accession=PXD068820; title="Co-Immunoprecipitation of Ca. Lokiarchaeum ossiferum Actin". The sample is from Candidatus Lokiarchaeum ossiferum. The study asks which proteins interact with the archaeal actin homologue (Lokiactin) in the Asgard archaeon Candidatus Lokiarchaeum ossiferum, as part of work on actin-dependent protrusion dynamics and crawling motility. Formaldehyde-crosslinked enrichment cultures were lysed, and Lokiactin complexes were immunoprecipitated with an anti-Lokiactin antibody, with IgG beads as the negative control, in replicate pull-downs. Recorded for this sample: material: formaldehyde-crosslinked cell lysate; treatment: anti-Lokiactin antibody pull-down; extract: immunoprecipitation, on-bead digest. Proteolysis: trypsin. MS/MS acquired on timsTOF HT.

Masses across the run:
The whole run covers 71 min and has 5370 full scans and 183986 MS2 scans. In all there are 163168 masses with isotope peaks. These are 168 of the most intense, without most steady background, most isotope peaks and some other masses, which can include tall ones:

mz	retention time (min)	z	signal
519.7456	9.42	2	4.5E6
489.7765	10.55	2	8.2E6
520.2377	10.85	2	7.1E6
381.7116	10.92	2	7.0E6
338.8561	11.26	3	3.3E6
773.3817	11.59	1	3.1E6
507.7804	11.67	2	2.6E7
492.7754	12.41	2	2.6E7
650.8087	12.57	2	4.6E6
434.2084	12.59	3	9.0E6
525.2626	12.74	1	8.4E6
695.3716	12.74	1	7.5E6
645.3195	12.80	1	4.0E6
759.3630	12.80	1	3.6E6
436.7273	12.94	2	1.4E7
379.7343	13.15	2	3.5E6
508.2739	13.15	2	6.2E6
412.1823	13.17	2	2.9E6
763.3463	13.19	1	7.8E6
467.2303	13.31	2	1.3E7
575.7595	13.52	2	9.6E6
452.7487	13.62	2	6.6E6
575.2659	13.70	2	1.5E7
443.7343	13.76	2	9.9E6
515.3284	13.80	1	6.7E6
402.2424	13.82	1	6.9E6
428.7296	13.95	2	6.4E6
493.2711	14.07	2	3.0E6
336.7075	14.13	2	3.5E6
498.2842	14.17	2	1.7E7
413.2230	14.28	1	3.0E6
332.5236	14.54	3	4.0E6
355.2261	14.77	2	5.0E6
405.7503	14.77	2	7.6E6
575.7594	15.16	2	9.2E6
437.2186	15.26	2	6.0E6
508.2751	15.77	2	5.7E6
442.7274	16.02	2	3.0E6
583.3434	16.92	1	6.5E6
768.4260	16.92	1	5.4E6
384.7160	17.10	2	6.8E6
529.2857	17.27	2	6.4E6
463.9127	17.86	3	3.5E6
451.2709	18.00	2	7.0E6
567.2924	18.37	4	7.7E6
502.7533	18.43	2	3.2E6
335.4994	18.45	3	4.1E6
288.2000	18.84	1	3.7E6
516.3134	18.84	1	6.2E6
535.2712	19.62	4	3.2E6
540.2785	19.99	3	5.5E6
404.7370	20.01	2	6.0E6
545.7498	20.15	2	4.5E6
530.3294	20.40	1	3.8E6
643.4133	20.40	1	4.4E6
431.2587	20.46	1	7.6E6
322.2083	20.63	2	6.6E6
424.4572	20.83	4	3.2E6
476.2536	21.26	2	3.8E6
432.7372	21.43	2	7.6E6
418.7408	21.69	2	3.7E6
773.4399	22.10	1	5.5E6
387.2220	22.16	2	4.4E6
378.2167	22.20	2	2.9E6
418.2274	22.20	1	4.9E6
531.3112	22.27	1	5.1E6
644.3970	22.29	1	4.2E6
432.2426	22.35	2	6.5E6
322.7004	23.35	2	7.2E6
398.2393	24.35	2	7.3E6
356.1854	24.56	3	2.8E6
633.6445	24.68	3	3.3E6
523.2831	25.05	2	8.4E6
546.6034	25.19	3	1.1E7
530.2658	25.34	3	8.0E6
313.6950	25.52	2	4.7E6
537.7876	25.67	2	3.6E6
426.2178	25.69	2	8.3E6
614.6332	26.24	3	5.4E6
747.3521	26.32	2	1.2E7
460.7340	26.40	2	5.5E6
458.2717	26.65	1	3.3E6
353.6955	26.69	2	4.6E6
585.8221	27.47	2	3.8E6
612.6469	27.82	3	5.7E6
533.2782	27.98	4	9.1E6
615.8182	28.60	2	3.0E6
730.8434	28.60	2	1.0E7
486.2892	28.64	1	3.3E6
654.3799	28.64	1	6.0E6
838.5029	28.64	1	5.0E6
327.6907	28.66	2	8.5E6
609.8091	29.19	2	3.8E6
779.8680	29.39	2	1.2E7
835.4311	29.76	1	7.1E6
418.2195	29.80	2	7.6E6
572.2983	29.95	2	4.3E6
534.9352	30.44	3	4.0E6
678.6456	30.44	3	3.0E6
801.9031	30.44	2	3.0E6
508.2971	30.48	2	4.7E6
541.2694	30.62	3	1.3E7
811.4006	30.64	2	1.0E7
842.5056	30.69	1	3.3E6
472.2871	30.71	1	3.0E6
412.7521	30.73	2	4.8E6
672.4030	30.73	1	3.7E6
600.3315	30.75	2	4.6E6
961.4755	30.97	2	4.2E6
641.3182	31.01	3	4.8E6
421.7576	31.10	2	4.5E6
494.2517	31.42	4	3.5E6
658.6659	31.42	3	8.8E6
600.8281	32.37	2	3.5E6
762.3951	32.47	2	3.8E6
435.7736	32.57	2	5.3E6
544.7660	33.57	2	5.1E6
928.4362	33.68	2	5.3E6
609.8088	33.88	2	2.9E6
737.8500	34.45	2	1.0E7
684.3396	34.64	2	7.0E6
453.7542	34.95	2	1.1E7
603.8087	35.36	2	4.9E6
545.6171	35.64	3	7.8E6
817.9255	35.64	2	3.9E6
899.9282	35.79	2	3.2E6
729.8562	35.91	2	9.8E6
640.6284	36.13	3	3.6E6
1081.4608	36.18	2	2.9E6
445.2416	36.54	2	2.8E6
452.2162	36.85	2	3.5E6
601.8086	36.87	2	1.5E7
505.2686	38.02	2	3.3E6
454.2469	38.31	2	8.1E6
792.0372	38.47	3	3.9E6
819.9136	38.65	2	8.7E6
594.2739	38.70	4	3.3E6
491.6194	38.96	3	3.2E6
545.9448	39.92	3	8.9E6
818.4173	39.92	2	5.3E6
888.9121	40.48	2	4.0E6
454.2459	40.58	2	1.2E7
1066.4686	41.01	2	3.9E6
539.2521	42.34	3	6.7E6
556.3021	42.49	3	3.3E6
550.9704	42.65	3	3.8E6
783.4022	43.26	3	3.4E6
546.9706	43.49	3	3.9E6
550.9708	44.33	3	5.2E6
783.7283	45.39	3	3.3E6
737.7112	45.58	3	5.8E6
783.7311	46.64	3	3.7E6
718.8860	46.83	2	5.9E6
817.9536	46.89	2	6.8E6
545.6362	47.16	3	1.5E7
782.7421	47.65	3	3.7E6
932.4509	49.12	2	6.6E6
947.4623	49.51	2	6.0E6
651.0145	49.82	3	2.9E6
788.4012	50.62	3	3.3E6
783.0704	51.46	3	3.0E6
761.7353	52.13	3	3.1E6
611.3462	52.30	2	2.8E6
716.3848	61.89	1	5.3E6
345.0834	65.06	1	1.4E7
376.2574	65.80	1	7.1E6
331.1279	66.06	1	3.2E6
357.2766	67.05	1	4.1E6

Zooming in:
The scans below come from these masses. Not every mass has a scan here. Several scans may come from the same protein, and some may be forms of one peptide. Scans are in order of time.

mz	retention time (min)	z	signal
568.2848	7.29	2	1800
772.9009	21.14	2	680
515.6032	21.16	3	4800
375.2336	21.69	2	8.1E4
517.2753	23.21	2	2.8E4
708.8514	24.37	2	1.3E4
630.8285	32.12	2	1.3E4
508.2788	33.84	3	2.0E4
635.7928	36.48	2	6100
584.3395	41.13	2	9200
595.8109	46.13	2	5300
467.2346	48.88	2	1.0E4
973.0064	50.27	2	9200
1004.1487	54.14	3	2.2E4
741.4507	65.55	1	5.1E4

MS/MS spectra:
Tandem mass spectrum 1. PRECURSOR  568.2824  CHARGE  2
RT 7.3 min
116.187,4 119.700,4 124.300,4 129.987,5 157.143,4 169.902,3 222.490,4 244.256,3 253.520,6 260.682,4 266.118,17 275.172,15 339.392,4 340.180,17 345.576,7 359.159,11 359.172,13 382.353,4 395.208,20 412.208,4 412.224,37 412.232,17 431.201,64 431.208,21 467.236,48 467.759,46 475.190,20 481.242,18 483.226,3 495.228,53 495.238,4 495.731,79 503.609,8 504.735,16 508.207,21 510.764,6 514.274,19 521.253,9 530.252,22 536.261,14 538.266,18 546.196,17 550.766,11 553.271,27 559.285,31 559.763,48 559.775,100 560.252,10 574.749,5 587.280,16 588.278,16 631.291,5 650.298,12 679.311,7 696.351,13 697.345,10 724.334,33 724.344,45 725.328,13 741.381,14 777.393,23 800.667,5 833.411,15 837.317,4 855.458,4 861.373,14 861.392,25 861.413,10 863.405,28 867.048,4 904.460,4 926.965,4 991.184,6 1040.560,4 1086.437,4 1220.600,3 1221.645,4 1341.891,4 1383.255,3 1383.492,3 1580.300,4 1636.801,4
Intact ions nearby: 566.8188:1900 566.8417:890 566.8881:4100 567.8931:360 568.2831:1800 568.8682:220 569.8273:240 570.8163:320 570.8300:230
Possible peptides:
1. SDRVEHHQK 90%
Source protein: Glutamate--tRNA ligase (NEF87_001985, A0ABY6HQA7)
Peak annotations:
mz,ion
275.172,y2
359.172,b3
395.208,y3-NH3
412.232,y3
431.201,b7++
495.228,b8++
559.285,prec-H2O++
559.775,prec-NH3++
587.280,b5
724.334,b6
777.393,y6
861.392,b7

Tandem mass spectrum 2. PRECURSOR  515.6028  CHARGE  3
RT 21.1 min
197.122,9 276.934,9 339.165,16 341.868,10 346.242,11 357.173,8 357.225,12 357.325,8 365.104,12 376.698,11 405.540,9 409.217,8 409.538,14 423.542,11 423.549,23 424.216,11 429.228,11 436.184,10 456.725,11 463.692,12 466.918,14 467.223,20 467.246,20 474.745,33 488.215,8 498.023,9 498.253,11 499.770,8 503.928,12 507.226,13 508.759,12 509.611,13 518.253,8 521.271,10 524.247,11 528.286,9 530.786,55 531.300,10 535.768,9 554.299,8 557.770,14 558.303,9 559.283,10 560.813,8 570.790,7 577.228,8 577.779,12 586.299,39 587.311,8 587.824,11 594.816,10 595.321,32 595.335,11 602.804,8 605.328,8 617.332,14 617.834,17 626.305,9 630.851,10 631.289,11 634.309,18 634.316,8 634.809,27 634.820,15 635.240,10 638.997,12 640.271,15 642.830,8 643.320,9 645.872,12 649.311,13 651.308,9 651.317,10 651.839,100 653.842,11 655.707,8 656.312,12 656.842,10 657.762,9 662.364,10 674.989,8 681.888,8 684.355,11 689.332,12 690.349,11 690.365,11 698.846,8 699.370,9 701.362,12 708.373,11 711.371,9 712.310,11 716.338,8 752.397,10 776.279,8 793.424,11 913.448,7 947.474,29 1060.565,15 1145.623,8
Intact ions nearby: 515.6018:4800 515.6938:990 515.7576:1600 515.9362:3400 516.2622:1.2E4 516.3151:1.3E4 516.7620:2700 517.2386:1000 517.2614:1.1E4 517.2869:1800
Possible peptides:
1. EINQLDQETQAKK 99%
Source protein: Glutamate--tRNA ligase (NEF87_001985, A0ABY6HQA7)
Peak annotations:
mz,ion
339.165,b3-H2O
346.242,y3
357.173,b3
467.223,b4-H2O
530.786,y9++
586.299,y10-NH3++
594.816,y10++
642.830,y11-H2O++
643.320,y11-NH3++
651.839,y11++
699.370,y12-H2O++
708.373,y12++
947.474,y8
1060.565,y9

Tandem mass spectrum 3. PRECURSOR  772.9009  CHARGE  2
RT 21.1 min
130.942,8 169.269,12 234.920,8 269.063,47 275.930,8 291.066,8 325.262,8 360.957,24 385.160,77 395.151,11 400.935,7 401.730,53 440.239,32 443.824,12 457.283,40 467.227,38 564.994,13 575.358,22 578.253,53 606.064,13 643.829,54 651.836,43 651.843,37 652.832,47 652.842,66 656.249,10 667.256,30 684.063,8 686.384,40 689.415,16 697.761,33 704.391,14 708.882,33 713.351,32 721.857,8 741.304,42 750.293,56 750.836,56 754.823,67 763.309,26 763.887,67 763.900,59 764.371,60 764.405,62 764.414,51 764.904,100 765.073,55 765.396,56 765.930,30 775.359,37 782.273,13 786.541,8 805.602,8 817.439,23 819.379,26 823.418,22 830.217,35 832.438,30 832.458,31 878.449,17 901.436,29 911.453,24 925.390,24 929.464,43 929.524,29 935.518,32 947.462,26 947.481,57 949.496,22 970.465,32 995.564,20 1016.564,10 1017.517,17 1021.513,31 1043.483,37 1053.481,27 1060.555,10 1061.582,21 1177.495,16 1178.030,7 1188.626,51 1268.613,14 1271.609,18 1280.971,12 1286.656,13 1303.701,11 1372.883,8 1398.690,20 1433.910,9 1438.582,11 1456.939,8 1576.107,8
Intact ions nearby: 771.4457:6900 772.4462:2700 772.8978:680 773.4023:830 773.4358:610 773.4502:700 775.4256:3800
The same neutral mass as scan 2, at another charge and at about the same time. Shared peaks include that scan's y8, y9 and y11++.
Possible peptides:
1. EINQLDQETQAKK 99%
Source protein: Glutamate--tRNA ligase (NEF87_001985, A0ABY6HQA7)
Peak annotations:
mz,ion
457.283,y4-NH3
467.227,b4-H2O
575.358,y5
651.836,y11++
686.384,y6-H2O
704.391,y6
713.351,b6
763.900,prec-H2O++
764.371,prec-NH3++
764.405,prec-H2O++ isotope
764.904,prec-H2O++ 2nd isotope
832.458,y7
929.464,y8-H2O
947.481,y8
970.465,b8
1053.481,b9-H2O
1060.555,y9
1188.626,y10
1398.690,b12

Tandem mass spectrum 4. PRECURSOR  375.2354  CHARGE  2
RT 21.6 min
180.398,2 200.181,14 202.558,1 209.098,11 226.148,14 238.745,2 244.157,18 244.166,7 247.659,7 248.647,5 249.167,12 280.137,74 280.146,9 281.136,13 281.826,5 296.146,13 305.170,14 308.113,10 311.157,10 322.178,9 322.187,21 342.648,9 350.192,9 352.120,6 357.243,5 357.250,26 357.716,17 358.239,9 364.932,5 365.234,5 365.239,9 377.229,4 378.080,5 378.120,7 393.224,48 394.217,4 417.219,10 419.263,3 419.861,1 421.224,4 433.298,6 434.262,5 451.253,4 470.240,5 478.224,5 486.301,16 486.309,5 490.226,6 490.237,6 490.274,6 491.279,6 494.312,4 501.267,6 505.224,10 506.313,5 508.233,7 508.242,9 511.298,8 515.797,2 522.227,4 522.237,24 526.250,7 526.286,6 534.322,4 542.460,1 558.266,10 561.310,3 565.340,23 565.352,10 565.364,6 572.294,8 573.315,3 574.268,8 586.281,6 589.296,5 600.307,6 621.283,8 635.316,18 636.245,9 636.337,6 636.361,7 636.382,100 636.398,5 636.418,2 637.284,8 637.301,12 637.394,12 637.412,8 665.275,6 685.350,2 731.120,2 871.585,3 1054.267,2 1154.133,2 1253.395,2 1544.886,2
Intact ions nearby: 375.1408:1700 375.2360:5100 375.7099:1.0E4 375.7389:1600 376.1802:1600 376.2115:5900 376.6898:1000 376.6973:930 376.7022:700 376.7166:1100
Possible peptides:
1. IAAHLPK 95%
Source protein: Small ribosomal subunit protein uS17 (rps17, A0ABY6HUU1)
Peak annotations:
mz,ion
244.166,y2
247.659,y4++
322.187,internal AHL
357.250,y3
393.224,b4
494.312,y4
506.313,b5
565.340,y5
636.382,y6

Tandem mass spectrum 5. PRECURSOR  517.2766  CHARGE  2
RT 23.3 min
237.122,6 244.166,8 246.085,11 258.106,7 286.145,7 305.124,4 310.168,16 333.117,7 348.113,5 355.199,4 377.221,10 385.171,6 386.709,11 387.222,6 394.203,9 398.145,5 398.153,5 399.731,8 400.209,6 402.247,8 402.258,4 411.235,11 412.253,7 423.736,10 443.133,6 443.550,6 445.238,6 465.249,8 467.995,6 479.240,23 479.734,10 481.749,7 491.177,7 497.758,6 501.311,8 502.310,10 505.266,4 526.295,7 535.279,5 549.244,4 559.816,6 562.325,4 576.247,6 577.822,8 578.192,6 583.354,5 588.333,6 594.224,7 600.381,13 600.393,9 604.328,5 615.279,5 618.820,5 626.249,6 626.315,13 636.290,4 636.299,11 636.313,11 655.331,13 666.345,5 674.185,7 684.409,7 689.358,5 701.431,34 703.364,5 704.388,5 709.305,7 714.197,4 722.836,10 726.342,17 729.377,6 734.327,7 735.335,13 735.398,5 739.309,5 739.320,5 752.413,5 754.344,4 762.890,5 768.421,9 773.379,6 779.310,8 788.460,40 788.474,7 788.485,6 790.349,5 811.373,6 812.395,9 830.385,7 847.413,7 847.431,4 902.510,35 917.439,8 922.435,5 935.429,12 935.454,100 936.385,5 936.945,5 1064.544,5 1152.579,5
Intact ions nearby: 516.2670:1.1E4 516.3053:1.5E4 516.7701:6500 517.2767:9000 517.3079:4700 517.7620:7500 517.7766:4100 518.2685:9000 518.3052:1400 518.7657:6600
Possible peptides:
1. MNSTVVVQR 99%
Source protein: Small ribosomal subunit protein uS17 (rps17, A0ABY6HUU1)
Peak annotations:
mz,ion
305.124,a3
333.117,b3
402.247,y3
501.311,y4
583.354,y5-NH3
600.381,y5
615.279,b6-NH3
684.409,y6-NH3
701.431,y6
788.460,y7
902.510,y8

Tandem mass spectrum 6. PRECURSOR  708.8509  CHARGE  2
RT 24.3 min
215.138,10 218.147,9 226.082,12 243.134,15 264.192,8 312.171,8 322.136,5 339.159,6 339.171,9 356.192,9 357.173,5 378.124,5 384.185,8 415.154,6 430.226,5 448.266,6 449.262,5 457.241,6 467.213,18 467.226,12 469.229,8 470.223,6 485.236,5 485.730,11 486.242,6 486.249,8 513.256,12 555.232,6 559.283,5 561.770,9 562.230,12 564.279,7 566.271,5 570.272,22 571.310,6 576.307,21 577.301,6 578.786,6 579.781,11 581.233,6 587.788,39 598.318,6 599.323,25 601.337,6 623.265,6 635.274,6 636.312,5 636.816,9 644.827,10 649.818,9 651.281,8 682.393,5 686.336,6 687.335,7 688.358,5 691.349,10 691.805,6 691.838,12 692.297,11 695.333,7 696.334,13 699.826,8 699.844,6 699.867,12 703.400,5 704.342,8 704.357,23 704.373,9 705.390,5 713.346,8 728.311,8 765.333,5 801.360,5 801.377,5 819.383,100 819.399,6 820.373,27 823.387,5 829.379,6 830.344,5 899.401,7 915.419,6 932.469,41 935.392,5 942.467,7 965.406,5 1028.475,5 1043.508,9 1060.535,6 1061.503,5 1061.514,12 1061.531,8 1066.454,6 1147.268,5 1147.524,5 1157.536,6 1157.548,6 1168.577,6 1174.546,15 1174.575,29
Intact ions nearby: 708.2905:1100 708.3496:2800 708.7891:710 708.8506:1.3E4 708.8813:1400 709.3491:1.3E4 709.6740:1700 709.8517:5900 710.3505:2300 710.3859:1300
Compared with scan 2, the neutral mass is about 128.10 Da lighter. Recurring here: scan 2's b3. Moved by the same mass, divided by the ion's charge: that scan's y3 to 218.147 (y2 here), y8 to 819.383 (y7 here), y9 to 932.469 (y8 here), y11++ to 587.788 (y10++ here).
Possible peptides:
1. EINQLDQETQAK 99%
Source protein: Glutamate--tRNA ligase (NEF87_001985, A0ABY6HQA7)
Peak annotations:
mz,ion
215.138,a2
218.147,y2
243.134,b2
339.171,b3-H2O
356.192,internal INQ
357.173,b3
430.226,y4-NH3
457.241,a4
467.226,b4-H2O
485.236,b4
578.786,y10-H2O++
587.788,y10++
598.318,b5
687.335,y6-NH3
695.333,b6-H2O
699.844,prec-H2O++
704.357,y6
713.346,b6
801.377,y7-H2O
819.383,y7
823.387,b7-H2O
932.469,y8
1043.508,y9-NH3
1060.535,y9
1157.548,y10-NH3
1174.575,y10

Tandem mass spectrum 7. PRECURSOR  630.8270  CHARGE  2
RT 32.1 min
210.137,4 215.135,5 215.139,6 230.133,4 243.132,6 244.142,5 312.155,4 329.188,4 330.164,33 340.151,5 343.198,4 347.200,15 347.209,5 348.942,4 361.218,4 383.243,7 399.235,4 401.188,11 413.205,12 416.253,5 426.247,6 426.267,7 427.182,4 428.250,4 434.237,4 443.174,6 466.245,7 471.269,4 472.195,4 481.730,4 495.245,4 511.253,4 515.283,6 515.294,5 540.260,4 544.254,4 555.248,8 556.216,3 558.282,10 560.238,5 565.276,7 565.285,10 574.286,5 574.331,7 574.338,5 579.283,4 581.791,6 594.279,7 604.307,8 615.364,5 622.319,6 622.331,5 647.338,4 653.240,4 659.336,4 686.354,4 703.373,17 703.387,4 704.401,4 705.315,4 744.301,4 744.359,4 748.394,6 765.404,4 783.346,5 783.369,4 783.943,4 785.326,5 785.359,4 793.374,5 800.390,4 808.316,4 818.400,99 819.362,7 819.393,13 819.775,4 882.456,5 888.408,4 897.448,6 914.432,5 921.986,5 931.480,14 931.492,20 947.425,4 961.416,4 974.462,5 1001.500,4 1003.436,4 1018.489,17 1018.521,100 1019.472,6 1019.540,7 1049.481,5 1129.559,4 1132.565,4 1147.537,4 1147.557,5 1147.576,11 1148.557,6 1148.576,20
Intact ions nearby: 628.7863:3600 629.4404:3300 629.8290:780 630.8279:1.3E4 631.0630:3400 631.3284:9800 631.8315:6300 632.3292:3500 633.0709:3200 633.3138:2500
Possible peptides:
1. IESIDENITAR 99%
Source protein: Glutamate--tRNA ligase (NEF87_001985, A0ABY6HQA7)
Peak annotations:
mz,ion
215.139,a2
243.132,b2
312.155,b3-H2O
329.188,y3-H2O
330.164,b3
347.200,y3
401.188,y7-NH3++
466.245,y8++
540.260,b5-H2O
558.282,b5
565.276,y10-H2O++
574.286,y10++
574.331,y5
622.319,prec-NH3++
686.354,y6-NH3
703.373,y6
783.346,b7-H2O
800.390,y7-H2O
818.400,y7
914.432,b8
931.480,y8
1001.500,y9-NH3
1018.521,y9
1129.559,y10-H2O
1147.557,y10
1148.557,y10 isotope

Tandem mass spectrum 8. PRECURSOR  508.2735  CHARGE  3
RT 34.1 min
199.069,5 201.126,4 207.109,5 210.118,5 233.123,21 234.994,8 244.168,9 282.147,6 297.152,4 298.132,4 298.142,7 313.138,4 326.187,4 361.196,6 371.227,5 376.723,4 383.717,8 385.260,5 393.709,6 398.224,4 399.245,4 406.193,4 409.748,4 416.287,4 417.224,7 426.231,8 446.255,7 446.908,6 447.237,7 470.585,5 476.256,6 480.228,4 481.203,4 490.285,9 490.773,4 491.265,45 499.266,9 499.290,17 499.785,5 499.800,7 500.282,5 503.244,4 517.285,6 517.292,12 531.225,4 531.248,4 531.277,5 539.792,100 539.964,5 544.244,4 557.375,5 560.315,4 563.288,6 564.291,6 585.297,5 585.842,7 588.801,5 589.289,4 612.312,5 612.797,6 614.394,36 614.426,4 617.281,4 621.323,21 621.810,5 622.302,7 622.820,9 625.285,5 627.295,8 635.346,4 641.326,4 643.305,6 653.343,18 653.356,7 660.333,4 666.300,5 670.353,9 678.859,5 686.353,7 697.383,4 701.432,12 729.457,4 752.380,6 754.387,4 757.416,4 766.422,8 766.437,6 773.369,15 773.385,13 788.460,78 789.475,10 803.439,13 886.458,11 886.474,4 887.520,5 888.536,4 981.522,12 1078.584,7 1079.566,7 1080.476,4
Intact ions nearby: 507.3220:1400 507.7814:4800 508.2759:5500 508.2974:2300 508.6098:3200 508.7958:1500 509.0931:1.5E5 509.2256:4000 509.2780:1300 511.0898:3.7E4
Possible peptides:
1. LAPYPSGALHVGNAR 99%
Source protein: Glutamate--tRNA ligase (NEF87_001985, A0ABY6HQA7)
Peak annotations:
mz,ion
383.717,y7++
417.224,y4
470.585,y14+++
491.265,y10++
499.266,y5-NH3
531.277,y11-NH3++
539.792,y11++
612.312,y12-H2O++
621.323,y12++
653.343,y6
686.353,b7
766.437,y7
981.522,y10
1078.584,y11

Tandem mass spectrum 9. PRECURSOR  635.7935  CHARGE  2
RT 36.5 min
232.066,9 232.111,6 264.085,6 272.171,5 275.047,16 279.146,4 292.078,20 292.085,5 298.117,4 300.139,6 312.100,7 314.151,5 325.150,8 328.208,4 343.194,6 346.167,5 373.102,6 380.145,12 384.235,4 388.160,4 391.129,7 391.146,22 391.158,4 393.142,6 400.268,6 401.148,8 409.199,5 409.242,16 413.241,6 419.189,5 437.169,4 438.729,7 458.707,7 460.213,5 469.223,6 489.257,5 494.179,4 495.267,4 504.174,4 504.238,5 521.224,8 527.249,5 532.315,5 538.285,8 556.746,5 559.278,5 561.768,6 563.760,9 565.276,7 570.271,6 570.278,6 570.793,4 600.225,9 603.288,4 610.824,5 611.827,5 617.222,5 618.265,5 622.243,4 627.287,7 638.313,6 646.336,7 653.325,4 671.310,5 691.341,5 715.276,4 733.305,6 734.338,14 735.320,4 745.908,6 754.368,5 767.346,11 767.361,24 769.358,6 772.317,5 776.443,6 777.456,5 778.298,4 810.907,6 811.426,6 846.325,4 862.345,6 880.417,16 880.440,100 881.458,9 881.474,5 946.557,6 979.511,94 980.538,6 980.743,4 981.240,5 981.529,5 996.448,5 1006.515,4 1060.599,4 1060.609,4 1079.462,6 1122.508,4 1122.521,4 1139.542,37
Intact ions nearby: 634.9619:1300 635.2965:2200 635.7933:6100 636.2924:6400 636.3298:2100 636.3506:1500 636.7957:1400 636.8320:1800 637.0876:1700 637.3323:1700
Possible peptides:
1. MC[Carbamidomethyl]VLNDEYVK 99%
Source protein: Glutamate--tRNA ligase (NEF87_001985, A0ABY6HQA7)
Peak annotations:
mz,ion
264.085,a2
292.078,b2
391.146,b3
409.242,y3
504.238,b4
538.285,y4
561.768,y9-NH3++
570.271,y9++
618.265,b5
627.287,prec-NH3++
653.325,y5
715.276,b6-H2O
733.305,b6
767.361,y6
862.345,b7
880.440,y7
979.511,y8
1122.508,y9-NH3
1139.542,y9

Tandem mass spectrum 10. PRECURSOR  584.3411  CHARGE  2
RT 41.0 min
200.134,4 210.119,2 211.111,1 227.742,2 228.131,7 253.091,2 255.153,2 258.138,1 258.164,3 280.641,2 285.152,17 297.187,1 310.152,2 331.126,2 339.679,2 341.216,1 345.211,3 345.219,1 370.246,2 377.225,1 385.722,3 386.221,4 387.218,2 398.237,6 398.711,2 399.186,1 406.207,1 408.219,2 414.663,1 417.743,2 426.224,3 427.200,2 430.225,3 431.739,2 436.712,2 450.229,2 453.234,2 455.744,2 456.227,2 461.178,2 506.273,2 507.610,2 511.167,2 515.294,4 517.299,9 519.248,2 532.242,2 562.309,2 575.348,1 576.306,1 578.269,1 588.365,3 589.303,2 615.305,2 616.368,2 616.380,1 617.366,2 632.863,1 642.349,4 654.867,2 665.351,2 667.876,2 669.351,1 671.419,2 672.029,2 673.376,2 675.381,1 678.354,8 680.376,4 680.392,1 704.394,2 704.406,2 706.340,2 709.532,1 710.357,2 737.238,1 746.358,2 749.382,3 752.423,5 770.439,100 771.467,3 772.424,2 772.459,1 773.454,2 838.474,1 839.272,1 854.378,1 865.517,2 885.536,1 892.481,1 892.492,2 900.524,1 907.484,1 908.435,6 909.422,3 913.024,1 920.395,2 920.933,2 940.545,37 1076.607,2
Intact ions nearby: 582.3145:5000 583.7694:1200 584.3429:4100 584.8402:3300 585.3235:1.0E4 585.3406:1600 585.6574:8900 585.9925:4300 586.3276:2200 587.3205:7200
Possible peptides:
1. NIGIPGVTAPTK 99%
Source protein: Small ribosomal subunit protein uS17 (rps17, A0ABY6HUU1)
Peak annotations:
mz,ion
210.119,b2-H2O
211.111,b2-NH3
228.131,b2
285.152,b3
345.211,y3
370.246,a4
385.722,y8++
398.237,b4
517.299,y5
616.368,y6
673.376,y7
752.423,b8
770.439,y8
865.517,y9-H2O
940.545,y10

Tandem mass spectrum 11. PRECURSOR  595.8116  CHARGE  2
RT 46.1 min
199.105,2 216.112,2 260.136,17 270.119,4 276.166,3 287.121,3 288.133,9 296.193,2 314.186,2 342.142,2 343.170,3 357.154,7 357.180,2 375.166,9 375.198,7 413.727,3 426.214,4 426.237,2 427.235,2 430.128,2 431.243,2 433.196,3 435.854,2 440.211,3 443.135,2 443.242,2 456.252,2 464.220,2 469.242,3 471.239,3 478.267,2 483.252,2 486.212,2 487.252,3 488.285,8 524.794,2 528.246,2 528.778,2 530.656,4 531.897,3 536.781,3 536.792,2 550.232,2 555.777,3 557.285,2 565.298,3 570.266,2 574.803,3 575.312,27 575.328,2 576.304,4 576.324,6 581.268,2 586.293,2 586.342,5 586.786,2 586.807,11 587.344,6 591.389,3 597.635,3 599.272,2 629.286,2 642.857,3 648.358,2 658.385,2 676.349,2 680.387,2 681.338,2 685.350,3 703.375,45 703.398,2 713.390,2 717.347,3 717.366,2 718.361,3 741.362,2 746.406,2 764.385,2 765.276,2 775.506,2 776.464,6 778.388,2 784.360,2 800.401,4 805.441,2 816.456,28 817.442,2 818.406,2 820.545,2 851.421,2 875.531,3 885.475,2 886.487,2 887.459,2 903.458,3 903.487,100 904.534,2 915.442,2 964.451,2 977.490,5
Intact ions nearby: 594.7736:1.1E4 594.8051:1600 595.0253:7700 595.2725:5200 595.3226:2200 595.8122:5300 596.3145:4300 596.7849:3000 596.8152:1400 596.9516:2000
Possible peptides:
1. TWSLQSLEAR 99%
Source protein: Glutamate--tRNA ligase (NEF87_001985, A0ABY6HQA7)
Peak annotations:
mz,ion
260.136,a2
288.133,b2
357.154,b3-H2O
375.166,b3
375.198,y3
443.242,y8-H2O++
488.285,y4
575.312,y5
586.807,prec-H2O++
703.375,y6
816.456,y7
885.475,y8-H2O
903.487,y8

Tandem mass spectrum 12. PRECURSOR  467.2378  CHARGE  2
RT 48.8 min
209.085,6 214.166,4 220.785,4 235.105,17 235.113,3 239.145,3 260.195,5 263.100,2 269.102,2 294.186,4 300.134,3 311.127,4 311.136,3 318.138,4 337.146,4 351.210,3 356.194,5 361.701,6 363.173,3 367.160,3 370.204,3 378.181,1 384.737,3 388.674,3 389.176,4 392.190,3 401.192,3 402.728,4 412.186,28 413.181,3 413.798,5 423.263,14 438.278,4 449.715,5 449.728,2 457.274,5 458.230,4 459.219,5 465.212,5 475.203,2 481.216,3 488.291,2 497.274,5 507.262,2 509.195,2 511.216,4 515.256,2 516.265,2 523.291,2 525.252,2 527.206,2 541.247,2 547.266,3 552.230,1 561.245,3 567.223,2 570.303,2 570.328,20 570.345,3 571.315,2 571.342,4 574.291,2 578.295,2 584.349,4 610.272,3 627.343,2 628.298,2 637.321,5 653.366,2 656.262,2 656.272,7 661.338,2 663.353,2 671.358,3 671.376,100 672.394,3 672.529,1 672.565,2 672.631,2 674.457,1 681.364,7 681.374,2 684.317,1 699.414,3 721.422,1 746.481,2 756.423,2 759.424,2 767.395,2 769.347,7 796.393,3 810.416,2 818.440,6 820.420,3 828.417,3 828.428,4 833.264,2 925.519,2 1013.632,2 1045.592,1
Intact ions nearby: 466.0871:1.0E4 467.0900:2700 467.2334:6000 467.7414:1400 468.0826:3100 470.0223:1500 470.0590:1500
Possible peptides:
1. DFTFYIK 99%
Source protein: Small ribosomal subunit protein uS17 (rps17, A0ABY6HUU1)
Peak annotations:
mz,ion
235.105,a2
260.195,y2
263.100,b2
311.136,internal FY
412.186,internal TFY
423.263,y3
458.230,prec-H2O++
511.216,b4
570.328,y4
653.366,y5-H2O
656.272,b5-H2O
671.376,y5
769.347,b6-H2O
818.440,y6

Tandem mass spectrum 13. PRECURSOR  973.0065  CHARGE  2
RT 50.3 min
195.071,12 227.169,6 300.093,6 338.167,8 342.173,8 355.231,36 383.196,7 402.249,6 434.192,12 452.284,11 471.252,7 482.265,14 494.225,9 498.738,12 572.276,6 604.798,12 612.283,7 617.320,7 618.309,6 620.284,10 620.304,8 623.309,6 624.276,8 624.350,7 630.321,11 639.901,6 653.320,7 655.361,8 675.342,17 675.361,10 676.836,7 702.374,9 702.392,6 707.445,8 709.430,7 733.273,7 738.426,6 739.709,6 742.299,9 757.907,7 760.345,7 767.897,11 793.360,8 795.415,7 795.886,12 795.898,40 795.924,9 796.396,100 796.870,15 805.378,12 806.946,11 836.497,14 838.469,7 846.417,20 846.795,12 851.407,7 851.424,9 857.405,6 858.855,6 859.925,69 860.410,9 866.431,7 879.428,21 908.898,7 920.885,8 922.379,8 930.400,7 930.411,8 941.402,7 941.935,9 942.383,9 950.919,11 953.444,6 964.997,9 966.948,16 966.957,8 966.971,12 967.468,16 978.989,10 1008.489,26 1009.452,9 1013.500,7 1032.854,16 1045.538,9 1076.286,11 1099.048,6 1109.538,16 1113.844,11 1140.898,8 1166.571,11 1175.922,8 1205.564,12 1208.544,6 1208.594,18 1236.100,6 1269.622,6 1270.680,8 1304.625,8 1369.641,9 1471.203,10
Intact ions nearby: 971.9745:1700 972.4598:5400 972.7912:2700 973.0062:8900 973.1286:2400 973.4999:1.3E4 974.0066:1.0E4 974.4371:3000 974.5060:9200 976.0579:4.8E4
Possible peptides:
1. ILQPDGIVTEGFGESNLR 99%
Source protein: Glutamate--tRNA ligase (NEF87_001985, A0ABY6HQA7)
Peak annotations:
mz,ion
355.231,b3
383.196,internal PDGI
402.249,y3
452.284,b4
482.265,internal PDGIV
604.798,y11++
618.309,y5
675.342,y6
795.886,y15++
805.378,y7-NH3
836.497,b8
851.407,y16-NH3++
859.925,y16++
879.428,y8
1008.489,y9
1109.538,y10
1208.594,y11
1270.680,b12
1304.625,y12-NH3

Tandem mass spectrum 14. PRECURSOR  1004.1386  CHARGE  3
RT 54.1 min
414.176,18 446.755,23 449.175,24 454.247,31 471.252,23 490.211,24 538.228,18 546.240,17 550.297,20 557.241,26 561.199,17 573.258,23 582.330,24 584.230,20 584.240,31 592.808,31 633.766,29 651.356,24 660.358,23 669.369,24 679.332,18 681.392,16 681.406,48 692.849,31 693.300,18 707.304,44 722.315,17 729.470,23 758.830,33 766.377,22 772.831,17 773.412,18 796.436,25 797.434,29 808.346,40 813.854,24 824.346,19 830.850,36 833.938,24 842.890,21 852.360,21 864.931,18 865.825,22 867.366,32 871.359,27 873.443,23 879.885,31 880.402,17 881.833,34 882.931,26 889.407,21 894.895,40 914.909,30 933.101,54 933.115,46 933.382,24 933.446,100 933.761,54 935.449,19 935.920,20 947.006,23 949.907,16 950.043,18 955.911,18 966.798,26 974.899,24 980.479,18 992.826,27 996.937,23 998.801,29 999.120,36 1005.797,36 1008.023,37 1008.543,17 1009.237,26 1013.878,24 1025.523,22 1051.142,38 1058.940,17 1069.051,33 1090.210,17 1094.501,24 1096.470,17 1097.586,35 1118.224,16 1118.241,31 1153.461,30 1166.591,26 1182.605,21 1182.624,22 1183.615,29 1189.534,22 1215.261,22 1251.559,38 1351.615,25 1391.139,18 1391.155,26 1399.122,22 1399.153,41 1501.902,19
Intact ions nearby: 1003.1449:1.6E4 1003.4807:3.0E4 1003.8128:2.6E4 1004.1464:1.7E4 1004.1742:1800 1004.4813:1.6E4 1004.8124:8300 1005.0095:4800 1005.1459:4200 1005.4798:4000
Possible peptides:
1. NVPMGINNHQC[Carbamidomethyl]DVFMASADLDAVINHK 90%
Source protein: Glutamate--tRNA ligase (NEF87_001985, A0ABY6HQA7)
Peak annotations:
mz,ion
446.755,y8-NH3++
681.406,y6
692.849,y13++
766.377,y14++
796.436,y7
813.854,b14++
864.931,y16-NH3++
873.443,y16++
914.909,b16++
933.101,y25+++
949.907,b17-NH3++
1182.605,y11
1183.615,y11 isotope
1399.153,y25++

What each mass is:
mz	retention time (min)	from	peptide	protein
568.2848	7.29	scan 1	SDRVEHHQK	Glutamate--tRNA ligase (A0ABY6HQA7)
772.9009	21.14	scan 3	EINQLDQETQAKK	Glutamate--tRNA ligase (A0ABY6HQA7)
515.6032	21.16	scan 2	EINQLDQETQAKK	Glutamate--tRNA ligase (A0ABY6HQA7)
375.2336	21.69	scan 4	IAAHLPK	rps17
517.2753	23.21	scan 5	MNSTVVVQR	rps17
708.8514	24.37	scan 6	EINQLDQETQAK	Glutamate--tRNA ligase (A0ABY6HQA7)
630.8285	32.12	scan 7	IESIDENITAR	Glutamate--tRNA ligase (A0ABY6HQA7)
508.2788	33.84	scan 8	LAPYPSGALHVGNAR	Glutamate--tRNA ligase (A0ABY6HQA7)
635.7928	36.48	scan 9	MC[Carbamidomethyl]VLNDEYVK	Glutamate--tRNA ligase (A0ABY6HQA7)
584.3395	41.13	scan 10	NIGIPGVTAPTK	rps17
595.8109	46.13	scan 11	TWSLQSLEAR	Glutamate--tRNA ligase (A0ABY6HQA7)
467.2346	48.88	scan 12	DFTFYIK	rps17
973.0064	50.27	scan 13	ILQPDGIVTEGFGESNLR	Glutamate--tRNA ligase (A0ABY6HQA7)
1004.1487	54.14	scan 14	NVPMGINNHQC[Carbamidomethyl]DVFMASADLDAVINHK	Glutamate--tRNA ligase (A0ABY6HQA7)
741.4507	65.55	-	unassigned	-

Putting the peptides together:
- Scans 1, 2, 3, 6, 7, 8, 9, 11, 13 and 14: 9 peptides of Glutamate--tRNA ligase (NEF87_001985, A0ABY6HQA7). These scans cover residues 56-68, 105-129, 184-192, 371-380, 459-485, 509-519 and 545-562 of its 594 residues.
- Scans 4, 5, 10 and 12: 4 peptides of Small ribosomal subunit protein uS17 (rps17, A0ABY6HUU1). These scans cover residues 7-18, 47-62 and 74-80 of its 114 residues.